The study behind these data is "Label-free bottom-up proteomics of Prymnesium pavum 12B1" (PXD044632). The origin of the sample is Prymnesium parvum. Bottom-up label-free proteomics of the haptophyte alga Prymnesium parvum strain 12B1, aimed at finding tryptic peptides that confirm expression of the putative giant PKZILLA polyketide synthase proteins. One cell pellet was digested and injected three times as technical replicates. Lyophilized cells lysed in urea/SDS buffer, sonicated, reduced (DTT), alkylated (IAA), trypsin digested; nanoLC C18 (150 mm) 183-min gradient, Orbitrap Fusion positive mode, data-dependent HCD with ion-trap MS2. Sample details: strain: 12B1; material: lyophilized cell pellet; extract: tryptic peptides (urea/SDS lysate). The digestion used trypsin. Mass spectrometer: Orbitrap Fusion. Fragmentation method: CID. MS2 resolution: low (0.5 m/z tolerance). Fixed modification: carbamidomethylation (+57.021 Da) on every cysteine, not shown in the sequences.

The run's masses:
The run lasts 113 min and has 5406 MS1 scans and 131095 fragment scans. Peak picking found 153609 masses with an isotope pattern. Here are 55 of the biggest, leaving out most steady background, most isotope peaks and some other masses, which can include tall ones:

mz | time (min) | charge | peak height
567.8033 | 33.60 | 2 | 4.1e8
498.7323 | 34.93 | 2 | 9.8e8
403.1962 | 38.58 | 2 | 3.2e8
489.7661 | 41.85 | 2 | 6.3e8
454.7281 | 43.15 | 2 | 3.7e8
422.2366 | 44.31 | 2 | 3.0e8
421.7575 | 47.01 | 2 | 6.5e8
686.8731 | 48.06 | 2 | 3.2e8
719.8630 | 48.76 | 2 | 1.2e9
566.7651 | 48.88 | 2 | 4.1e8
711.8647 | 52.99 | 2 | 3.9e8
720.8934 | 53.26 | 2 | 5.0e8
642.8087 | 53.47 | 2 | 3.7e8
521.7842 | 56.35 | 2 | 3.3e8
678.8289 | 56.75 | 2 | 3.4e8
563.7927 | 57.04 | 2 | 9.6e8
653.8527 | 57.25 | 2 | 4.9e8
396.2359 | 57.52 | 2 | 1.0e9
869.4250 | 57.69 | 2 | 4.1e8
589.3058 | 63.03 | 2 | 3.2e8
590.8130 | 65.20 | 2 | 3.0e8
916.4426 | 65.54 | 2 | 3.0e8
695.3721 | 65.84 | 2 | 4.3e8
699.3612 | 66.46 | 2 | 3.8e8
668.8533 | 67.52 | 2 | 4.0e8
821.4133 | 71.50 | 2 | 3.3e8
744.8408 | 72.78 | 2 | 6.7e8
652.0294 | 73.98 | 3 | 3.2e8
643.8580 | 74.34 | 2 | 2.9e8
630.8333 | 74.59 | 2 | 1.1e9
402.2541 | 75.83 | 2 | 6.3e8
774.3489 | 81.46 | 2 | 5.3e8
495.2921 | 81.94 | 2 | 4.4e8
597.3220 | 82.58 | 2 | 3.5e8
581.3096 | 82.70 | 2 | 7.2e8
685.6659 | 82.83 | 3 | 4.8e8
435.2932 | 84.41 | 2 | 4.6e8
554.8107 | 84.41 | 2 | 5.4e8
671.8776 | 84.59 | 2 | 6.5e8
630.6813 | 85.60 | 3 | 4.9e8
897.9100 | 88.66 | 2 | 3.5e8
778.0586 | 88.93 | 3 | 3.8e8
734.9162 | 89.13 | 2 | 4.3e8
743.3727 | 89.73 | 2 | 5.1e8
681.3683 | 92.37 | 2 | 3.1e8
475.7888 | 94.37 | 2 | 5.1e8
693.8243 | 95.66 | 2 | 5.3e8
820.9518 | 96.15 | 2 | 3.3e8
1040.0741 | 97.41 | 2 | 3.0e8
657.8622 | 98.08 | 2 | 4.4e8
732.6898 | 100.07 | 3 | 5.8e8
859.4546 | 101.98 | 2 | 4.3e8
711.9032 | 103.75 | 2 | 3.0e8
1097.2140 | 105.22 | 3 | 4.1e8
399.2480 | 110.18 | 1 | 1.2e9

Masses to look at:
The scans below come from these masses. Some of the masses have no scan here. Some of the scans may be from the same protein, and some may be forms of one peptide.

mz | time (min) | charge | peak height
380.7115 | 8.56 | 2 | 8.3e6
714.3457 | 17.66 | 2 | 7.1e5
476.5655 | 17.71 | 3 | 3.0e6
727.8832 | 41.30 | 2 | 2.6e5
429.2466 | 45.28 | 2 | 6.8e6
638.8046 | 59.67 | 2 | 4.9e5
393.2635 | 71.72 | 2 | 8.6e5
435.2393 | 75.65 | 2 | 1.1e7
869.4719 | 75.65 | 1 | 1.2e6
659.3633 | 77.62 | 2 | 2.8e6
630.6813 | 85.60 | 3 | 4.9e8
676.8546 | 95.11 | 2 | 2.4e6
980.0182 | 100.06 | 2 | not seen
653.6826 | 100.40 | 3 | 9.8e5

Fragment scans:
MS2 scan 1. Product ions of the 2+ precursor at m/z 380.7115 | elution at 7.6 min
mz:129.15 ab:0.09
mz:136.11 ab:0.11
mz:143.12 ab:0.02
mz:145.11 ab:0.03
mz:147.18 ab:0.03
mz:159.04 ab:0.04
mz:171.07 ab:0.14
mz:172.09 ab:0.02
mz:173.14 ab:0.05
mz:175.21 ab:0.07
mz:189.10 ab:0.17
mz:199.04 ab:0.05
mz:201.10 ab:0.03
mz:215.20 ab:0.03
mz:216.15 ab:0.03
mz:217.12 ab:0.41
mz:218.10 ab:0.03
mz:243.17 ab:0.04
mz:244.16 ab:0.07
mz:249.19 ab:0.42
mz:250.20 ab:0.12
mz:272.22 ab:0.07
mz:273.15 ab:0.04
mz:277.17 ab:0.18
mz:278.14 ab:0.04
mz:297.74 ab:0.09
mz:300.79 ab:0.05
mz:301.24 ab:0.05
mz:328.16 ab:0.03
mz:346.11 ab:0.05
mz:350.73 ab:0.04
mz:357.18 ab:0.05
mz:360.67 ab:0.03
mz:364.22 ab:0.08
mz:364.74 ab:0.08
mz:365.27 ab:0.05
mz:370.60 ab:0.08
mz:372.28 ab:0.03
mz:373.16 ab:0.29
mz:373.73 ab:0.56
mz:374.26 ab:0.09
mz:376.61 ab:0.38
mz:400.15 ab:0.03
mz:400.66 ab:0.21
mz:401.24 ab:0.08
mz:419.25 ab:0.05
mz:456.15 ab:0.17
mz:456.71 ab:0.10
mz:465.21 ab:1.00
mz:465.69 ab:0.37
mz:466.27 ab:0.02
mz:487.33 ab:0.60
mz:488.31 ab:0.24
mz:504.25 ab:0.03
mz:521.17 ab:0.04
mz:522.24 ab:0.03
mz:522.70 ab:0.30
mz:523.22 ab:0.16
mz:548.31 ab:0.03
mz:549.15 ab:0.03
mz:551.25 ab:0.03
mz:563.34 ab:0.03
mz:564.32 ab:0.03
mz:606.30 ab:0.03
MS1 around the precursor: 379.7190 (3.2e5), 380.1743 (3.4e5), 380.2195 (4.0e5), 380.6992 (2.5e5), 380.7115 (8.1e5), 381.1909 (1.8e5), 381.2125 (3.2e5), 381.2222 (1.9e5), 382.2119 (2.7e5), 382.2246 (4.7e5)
Marked peaks: no ion series assigned
Assignment: not identified

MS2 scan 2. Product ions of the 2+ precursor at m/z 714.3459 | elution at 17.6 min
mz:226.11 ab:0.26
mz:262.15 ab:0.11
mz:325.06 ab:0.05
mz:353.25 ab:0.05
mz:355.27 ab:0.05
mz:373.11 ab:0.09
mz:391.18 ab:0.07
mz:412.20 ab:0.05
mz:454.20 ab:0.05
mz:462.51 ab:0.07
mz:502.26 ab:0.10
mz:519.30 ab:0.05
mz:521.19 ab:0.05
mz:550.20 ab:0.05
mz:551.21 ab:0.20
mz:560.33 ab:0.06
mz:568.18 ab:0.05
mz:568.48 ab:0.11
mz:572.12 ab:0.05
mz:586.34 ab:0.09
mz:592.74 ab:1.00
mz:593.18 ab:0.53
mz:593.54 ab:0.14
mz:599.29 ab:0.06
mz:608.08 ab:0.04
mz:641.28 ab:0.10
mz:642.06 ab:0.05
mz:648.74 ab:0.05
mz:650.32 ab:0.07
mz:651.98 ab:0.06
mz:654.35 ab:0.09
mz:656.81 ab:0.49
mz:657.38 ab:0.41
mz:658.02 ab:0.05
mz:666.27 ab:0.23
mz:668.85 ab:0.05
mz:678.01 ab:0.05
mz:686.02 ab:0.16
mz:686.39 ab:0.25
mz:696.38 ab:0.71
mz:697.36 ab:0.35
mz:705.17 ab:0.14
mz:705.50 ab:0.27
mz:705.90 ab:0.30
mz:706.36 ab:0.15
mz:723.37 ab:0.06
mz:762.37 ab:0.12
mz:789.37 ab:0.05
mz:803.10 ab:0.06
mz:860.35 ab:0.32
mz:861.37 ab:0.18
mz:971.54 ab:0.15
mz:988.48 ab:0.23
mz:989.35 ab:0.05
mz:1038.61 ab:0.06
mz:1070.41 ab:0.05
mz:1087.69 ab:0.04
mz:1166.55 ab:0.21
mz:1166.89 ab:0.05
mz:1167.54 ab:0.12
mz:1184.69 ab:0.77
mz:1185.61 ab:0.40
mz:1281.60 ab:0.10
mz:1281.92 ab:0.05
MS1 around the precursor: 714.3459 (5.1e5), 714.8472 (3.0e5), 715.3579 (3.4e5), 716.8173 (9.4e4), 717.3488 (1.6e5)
Marked peaks: {"262.15": "y(2) +DK", "391.18": "y(3) +E", "519.30": "y(5) +GA", "666.27": "y(6) +F", "860.35": "y(8) +GH", "988.48": "y(9) +Q", "1184.69": "y(11) +PV", "592.74": "y(11)²⁺", "656.81": "y(12)²⁺ +K", "568.48": "b(5)", "762.37": "b(7) +GH", "1166.55": "b(11)", "1281.60": "b(12) +D", "641.28": "b(12)²⁺", "373.11": "y(3)-H2O", "502.26": "y(5)-NH3", "1070.41": "y(10)-NH3", "226.11": "b(2)-H2O", "550.20": "b(5)-H2O", "551.21": "b(5)-NH3", "412.20": "a(4)", "705.50": "precursor-H2O²⁺", "861.37": "y(8) iso1", "989.35": "y(9) iso1", "1185.61": "y(11) iso1"}
Assignment: DKPVQGHFGAEDK
Conf.: 98%

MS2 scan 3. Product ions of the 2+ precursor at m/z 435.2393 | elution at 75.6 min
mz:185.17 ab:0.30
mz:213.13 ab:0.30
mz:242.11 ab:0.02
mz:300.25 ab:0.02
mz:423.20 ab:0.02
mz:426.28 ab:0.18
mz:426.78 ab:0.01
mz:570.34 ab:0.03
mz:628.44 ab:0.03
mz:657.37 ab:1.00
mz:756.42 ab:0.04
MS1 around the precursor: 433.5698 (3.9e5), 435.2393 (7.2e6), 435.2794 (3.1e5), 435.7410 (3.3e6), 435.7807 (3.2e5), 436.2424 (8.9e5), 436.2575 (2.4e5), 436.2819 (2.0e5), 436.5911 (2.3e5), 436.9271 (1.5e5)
Marked peaks: {"423.20": "y(3) +FEK", "570.34": "y(4) +F", "657.37": "y(5) +S", "756.42": "y(6) +V", "213.13": "b(2) +LV", "300.25": "b(3) +S", "185.17": "a(2)", "426.28": "precursor-H2O²⁺"}
Assignment: LVSFFEK
Conf.: 99%

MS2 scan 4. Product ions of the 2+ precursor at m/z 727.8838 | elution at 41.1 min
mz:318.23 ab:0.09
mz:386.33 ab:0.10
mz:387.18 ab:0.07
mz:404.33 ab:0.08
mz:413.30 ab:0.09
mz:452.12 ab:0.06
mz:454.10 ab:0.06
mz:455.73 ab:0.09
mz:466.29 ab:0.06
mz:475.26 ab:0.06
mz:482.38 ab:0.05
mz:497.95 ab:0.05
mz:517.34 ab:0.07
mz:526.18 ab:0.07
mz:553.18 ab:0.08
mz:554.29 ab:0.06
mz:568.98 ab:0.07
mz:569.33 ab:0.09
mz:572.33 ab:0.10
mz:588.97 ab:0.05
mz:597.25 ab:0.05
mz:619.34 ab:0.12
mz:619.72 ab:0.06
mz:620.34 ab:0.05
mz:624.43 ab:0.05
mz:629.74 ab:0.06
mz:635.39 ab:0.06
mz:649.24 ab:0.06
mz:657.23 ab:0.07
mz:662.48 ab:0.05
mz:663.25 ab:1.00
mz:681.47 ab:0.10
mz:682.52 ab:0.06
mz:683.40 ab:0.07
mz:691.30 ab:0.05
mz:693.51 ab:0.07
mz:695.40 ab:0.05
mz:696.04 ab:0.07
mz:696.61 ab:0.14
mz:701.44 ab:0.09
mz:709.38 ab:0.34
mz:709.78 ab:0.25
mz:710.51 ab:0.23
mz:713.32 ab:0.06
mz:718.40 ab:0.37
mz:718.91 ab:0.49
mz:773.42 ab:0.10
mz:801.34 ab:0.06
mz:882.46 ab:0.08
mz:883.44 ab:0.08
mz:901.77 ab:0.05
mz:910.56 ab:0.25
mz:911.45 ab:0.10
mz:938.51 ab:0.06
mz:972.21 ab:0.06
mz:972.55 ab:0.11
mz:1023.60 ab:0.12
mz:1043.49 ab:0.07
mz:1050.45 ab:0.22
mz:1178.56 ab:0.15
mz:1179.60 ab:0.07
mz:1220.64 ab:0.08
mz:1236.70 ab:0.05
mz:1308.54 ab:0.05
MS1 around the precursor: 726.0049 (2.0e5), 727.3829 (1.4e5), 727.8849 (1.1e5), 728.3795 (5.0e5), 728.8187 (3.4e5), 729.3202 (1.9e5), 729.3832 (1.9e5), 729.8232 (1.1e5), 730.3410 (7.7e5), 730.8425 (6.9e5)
Marked peaks: {"404.33": "y(3) +QEK", "517.34": "y(4) +L", "773.42": "y(6) +QQ", "910.56": "y(7) +H", "455.73": "y(7)²⁺", "1023.60": "y(8) +L", "568.98": "y(9)²⁺ +L", "619.34": "y(10)²⁺ +T", "318.23": "b(3) +SET", "681.47": "b(6) +LLH", "1050.45": "b(9) +QQL", "1178.56": "b(10) +Q", "386.33": "y(3)-H2O", "1220.64": "y(10)-NH3", "413.30": "b(4)-H2O", "663.25": "b(6)-H2O", "718.40": "precursor-H2O²⁺", "911.45": "y(7) iso1", "1179.60": "b(10) iso1"}
Assignment: SETLLHQQLQEK via the M+1 peak
Conf.: 99%

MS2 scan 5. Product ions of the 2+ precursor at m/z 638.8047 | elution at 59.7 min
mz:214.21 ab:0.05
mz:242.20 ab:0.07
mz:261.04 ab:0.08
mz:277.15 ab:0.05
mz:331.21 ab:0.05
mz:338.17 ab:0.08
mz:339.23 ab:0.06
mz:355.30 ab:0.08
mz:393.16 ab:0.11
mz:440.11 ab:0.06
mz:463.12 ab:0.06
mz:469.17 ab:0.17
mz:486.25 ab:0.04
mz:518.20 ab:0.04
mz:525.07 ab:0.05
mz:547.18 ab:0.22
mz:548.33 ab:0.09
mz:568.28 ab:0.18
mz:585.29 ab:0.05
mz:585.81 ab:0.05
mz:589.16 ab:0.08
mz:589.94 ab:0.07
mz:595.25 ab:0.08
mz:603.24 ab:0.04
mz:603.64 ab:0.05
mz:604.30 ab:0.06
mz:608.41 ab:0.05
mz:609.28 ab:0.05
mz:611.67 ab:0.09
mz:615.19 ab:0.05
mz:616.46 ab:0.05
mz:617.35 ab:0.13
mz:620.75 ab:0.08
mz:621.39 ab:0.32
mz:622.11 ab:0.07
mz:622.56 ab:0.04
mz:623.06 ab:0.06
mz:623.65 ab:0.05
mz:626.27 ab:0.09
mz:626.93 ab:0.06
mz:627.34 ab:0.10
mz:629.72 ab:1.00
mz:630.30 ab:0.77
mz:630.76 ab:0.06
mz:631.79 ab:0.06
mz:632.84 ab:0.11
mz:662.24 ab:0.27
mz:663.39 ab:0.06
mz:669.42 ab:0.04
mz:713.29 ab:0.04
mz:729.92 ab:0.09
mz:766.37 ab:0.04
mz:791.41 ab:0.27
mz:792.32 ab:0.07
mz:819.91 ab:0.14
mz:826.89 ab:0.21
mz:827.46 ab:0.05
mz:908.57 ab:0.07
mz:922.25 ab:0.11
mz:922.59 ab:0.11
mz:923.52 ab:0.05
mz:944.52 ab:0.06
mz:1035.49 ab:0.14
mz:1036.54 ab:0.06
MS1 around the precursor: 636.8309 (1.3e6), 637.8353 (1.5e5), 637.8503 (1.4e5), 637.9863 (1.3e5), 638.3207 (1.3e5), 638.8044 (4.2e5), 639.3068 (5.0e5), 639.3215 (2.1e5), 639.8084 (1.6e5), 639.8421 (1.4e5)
Marked peaks: {"547.18": "y(5)", "662.24": "y(6) +D", "791.41": "y(7) +E", "922.25": "y(8) +M", "1035.49": "y(9) +L", "242.20": "b(2) +QL", "355.30": "b(3) +L", "486.25": "b(4) +M", "615.19": "b(5) +E", "827.46": "b(7) +DP", "331.21": "y(3)-H2O", "338.17": "b(3)-NH3", "469.17": "b(4)-NH3", "713.29": "b(6)-NH3", "214.21": "a(2)", "629.72": "precursor-H2O²⁺", "548.33": "y(5) iso1", "663.39": "y(6) iso1", "792.32": "y(7) iso1", "1036.54": "y(9) iso1"}
Assignment: QLLMEDPTDSK
Conf.: 99%

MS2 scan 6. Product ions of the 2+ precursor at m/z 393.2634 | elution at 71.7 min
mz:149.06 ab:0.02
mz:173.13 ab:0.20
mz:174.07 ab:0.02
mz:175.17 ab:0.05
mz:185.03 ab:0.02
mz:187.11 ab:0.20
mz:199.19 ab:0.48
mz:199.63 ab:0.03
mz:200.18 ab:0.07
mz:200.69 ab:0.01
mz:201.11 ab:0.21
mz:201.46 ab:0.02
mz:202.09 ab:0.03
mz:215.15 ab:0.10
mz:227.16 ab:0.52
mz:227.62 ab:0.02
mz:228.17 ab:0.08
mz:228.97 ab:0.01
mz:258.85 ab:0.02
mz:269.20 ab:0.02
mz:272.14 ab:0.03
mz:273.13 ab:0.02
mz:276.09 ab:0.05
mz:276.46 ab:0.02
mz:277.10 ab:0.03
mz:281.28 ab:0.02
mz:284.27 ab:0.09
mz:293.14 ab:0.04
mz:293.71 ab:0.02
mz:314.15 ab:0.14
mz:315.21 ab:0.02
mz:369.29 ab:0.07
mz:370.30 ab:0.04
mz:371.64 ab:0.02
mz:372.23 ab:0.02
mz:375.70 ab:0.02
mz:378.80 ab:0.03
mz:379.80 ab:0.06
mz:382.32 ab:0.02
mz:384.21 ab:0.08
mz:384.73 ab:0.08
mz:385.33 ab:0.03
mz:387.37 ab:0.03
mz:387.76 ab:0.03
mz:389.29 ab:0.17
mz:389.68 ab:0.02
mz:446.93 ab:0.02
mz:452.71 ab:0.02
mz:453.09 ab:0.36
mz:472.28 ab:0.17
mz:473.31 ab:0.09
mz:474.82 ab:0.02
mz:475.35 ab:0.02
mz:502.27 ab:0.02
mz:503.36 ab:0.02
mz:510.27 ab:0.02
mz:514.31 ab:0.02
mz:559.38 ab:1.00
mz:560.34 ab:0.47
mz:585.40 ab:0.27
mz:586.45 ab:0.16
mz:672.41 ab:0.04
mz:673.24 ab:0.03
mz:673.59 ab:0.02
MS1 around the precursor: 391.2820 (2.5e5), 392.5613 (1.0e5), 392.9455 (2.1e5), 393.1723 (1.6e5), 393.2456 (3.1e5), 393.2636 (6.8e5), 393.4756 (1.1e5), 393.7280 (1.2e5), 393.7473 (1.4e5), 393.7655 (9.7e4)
Marked peaks: {"175.17": "y(1) +R", "389.29": "y(3) +IT", "502.27": "y(4) +L", "559.38": "y(5) +G", "672.41": "y(6) +L", "227.16": "b(2) +LL", "284.27": "b(3) +G", "199.19": "a(2)", "369.29": "a(4)", "560.34": "y(5) iso1"}
Assignment: LLGLITR
Conf.: 50%
Next best: LLGIITR - 50%
The sequence fits with Ile and with Leu.

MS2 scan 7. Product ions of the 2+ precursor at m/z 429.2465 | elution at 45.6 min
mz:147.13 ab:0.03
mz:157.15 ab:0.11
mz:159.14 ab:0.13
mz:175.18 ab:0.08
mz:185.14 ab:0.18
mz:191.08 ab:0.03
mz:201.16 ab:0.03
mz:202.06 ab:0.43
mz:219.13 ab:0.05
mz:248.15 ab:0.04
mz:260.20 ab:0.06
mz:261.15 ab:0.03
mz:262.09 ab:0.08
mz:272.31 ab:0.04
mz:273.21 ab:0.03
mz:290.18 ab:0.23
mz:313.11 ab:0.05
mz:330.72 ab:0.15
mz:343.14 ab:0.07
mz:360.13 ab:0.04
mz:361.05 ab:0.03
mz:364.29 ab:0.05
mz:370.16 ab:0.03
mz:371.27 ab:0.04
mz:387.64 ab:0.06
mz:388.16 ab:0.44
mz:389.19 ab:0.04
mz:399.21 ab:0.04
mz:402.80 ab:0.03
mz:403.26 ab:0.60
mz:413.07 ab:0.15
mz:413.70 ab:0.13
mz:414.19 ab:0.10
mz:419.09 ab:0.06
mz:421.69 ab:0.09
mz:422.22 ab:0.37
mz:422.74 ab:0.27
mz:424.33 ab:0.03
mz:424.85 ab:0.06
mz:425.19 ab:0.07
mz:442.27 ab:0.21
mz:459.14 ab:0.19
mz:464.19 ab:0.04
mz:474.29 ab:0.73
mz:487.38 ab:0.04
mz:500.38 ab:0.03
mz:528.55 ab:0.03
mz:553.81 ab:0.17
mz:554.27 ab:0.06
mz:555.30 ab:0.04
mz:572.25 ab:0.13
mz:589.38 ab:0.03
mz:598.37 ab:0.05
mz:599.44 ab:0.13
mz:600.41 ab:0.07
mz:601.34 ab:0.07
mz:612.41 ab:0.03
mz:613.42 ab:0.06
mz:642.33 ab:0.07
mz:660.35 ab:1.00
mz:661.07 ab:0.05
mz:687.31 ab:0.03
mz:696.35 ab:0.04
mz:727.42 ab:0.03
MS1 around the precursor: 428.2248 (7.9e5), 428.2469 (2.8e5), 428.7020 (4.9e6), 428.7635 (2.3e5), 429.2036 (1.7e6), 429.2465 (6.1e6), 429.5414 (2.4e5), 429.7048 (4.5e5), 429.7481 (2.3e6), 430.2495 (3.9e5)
Marked peaks: no ion series assigned
Assignment: no reliable match

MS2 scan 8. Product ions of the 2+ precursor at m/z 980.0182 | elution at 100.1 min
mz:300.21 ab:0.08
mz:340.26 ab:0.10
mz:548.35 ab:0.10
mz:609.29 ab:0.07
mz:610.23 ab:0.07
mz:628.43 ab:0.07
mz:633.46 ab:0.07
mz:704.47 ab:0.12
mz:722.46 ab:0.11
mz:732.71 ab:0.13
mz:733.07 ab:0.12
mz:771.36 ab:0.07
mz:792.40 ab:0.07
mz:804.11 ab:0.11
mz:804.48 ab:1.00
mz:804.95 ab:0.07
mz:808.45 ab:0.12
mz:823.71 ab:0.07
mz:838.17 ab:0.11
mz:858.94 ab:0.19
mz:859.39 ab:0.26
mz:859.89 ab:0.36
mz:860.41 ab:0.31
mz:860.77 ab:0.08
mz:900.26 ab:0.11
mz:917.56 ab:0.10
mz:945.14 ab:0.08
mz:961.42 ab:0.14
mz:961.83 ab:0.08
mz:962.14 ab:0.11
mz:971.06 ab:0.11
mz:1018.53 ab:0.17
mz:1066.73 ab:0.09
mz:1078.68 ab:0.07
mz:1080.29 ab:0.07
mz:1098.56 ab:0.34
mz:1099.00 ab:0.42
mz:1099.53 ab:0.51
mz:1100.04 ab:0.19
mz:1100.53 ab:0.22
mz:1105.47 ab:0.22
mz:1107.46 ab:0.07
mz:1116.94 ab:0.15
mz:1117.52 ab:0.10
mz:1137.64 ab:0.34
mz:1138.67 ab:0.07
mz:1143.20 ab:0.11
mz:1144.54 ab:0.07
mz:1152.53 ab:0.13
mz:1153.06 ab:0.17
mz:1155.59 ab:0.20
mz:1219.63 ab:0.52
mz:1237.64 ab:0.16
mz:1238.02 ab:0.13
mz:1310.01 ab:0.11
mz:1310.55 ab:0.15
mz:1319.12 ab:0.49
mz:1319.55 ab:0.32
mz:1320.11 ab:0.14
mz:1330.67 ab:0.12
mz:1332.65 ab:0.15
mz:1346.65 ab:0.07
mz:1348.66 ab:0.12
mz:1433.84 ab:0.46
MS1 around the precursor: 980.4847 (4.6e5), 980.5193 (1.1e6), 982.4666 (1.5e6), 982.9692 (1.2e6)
Marked peaks: {"804.48": "y(8)", "917.56": "y(9) +I", "1018.53": "y(10) +T", "1105.47": "y(11) +S", "1219.63": "y(12) +N", "1332.65": "y(13) +I", "1433.84": "y(14) +T", "340.26": "b(3) +PLE", "1155.59": "b(11)", "609.29": "b(6)-H2O", "722.46": "b(7)-H2O", "1137.64": "b(11)-H2O", "971.06": "precursor-H2O²⁺"}
Assignment: PLESVTINSTIPAFVGGEK
Conf.: 90%

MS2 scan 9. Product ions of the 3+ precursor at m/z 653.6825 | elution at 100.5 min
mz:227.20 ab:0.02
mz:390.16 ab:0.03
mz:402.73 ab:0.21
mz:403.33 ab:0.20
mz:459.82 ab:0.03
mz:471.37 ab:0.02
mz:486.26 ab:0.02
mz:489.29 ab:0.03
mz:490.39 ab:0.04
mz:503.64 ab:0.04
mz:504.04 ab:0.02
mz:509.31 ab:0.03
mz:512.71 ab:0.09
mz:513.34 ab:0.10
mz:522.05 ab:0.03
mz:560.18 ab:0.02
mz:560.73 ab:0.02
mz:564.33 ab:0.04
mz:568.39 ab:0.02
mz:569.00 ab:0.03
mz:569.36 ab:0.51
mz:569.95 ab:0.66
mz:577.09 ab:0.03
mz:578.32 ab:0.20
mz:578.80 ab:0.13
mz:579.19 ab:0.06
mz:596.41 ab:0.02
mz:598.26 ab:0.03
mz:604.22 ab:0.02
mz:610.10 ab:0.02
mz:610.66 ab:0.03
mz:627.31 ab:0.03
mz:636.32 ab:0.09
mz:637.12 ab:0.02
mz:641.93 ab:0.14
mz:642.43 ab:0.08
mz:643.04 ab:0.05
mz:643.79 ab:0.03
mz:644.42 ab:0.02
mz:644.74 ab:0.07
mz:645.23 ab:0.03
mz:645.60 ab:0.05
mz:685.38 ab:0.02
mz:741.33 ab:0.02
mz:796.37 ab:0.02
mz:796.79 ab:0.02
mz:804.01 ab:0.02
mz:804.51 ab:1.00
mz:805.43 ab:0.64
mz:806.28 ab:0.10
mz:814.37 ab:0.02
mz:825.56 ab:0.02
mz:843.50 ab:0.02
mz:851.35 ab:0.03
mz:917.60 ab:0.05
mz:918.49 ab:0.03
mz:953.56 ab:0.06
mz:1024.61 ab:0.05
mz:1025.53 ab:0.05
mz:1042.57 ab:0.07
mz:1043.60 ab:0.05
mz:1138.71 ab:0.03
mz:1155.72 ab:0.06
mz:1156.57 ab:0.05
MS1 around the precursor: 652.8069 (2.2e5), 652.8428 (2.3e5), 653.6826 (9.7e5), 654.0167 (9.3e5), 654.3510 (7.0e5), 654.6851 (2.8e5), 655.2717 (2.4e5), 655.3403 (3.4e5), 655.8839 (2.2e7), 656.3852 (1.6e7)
The same neutral mass as scan 8, at another charge and at about the same time. The peaks in common include scan 8's b(11), y(8) and y(9).
Marked peaks: {"489.29": "y(5)", "636.32": "y(6) +F", "804.51": "y(8) +PA", "402.73": "y(8)²⁺", "917.60": "y(9) +I", "627.31": "b(6)", "1042.57": "b(10)", "1155.72": "b(11) +I", "578.32": "b(11)²⁺", "1024.61": "b(10)-H2O", "512.71": "b(10)-H2O²⁺", "1138.71": "b(11)-NH3", "569.36": "b(11)-H2O²⁺", "805.43": "y(8) iso1", "918.49": "y(9) iso1", "1043.60": "b(10) iso1", "1156.57": "b(11) iso1"}
Assignment: PLESVTINSTIPAFVGGEK
Conf.: 90%

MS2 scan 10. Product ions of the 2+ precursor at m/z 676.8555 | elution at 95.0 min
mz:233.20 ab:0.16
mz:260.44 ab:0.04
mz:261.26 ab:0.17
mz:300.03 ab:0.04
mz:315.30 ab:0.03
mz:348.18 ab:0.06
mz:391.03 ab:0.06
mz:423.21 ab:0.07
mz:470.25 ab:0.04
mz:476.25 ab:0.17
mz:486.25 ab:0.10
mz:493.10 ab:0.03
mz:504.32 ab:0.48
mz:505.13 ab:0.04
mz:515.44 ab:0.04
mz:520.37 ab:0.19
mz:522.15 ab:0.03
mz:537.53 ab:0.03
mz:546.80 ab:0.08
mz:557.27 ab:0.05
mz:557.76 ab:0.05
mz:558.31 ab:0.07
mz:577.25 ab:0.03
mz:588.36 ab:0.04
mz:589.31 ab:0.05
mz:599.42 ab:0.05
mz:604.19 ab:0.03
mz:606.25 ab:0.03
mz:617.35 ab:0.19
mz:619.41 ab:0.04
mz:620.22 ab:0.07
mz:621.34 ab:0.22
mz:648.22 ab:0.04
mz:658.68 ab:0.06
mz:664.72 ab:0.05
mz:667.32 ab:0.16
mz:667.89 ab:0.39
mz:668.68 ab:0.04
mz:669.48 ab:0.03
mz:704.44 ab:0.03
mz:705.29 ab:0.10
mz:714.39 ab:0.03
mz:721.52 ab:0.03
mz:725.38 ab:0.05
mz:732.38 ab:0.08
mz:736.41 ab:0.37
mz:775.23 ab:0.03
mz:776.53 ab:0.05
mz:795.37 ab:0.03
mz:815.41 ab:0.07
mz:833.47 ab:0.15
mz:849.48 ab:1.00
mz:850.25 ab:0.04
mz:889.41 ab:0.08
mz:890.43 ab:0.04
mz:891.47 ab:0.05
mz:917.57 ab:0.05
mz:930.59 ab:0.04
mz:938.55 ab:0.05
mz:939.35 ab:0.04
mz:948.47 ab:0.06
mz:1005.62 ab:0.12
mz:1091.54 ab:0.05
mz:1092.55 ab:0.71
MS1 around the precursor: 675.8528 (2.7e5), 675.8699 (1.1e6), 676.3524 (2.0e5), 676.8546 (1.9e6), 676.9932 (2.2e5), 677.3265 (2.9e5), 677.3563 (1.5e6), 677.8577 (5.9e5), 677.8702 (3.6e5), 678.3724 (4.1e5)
Marked peaks: {"423.21": "y(3) +FEK", "520.37": "y(4) +P", "621.34": "y(5) +T", "736.41": "y(6) +D", "849.48": "y(7) +I", "948.47": "y(8) +V", "1005.62": "y(9) +G", "1092.55": "y(10) +S", "546.80": "y(10)²⁺", "261.26": "b(2) +FL", "348.18": "b(3) +S", "504.32": "b(5) +GV", "617.35": "b(6) +I", "732.38": "b(7) +D", "833.47": "b(8) +T", "486.25": "b(5)-H2O", "599.42": "b(6)-H2O", "714.39": "b(7)-H2O", "815.41": "b(8)-H2O", "233.20": "a(2)", "476.25": "a(5)", "704.44": "a(7)", "667.89": "precursor-H2O²⁺", "505.13": "b(5) iso1"}
Assignment: FLSGVIDTPFEK
Conf.: 99%

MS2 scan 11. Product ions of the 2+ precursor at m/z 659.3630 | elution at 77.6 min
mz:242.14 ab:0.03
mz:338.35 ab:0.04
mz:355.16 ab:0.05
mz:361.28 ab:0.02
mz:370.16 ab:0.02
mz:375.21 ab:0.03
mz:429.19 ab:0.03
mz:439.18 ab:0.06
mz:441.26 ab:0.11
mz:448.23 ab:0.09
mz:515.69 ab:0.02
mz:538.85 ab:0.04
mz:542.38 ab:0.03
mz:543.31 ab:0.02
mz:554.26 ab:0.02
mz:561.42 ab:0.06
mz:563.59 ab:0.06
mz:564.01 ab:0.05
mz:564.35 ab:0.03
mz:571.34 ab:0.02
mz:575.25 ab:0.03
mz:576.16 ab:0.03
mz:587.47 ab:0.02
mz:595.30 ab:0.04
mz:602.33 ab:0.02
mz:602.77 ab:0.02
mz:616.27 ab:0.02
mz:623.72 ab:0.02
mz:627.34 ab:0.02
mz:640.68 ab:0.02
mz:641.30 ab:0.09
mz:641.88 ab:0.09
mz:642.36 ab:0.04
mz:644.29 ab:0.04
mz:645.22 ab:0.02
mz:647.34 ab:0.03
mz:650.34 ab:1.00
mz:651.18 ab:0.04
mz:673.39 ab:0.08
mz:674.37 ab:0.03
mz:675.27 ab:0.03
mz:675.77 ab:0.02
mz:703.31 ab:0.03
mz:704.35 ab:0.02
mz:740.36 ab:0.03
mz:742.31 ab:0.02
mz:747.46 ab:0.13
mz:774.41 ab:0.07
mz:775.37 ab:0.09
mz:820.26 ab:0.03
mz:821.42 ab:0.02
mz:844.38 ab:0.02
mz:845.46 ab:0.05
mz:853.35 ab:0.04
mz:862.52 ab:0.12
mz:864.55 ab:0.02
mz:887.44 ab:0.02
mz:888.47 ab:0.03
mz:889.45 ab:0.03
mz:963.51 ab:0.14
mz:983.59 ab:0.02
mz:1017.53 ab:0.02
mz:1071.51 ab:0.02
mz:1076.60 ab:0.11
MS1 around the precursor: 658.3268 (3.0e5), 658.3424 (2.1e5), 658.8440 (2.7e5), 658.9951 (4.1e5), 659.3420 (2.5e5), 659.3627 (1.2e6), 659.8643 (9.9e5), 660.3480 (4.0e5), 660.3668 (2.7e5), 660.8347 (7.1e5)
Marked peaks: {"361.28": "y(3) +TLK", "448.23": "y(4) +S", "561.42": "y(5) +I", "747.46": "y(7) +GE", "862.52": "y(8) +D", "963.51": "y(9) +T", "1076.60": "y(10) +L", "538.85": "y(10)²⁺", "242.14": "b(2) +QL", "355.16": "b(3) +L", "571.34": "b(5) +TD", "673.39": "y(6)-NH3", "845.46": "y(8)-NH3", "338.35": "b(3)-NH3", "439.18": "b(4)-NH3", "554.26": "b(5)-NH3", "740.36": "b(7)-NH3", "853.35": "b(8)-NH3", "650.34": "precursor-H2O²⁺", "674.37": "y(6)-NH3 iso1"}
Assignment: QLLTDGEISTLK
Conf.: 99%

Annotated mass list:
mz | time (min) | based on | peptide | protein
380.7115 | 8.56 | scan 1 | not assigned | -
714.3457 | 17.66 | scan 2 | DKPVQGHFGAEDK | PX domain-containing protein (A0AB34IUT6)
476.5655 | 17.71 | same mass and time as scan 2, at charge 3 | DKPVQGHFGAEDK | PX domain-containing protein (A0AB34IUT6)
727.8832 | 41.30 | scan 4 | SETLLHQQLQEK via the M+1 peak | Uncharacterized protein (A0AB34ISZ8)
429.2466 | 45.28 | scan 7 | not assigned | -
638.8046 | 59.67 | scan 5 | QLLMEDPTDSK | Uncharacterized protein (A0AB34ISZ8)
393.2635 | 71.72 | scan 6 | LLGLITR (I or L uncertain) | CBS domain-containing protein (A0AB34IWR9)
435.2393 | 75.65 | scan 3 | LVSFFEK | PX domain-containing protein (A0AB34IUT6)
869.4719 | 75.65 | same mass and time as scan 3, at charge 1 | LVSFFEK | PX domain-containing protein (A0AB34IUT6)
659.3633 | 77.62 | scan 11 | QLLTDGEISTLK | Uncharacterized protein (A0AB34ISZ8)
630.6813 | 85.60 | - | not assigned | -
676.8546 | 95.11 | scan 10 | FLSGVIDTPFEK | DUF305 domain-containing protein (A0AB34IHS1)
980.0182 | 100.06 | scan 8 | PLESVTINSTIPAFVGGEK | PX domain-containing protein (A0AB34IUT6)
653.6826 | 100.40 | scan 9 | PLESVTINSTIPAFVGGEK | PX domain-containing protein (A0AB34IUT6)

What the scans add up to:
- Scans 2, 3, 8 and 9: 3 peptides of PX domain-containing protein (AB1Y20_007771, A0AB34IUT6). These scans cover residues 289-307, 432-444 and 516-522 of its 525 residues.
- Scans 4, 5 and 11: 3 peptides of Uncharacterized protein (AB1Y20_007844, A0AB34ISZ8). These scans cover residues 171-182 and 203-225 of its 355 residues.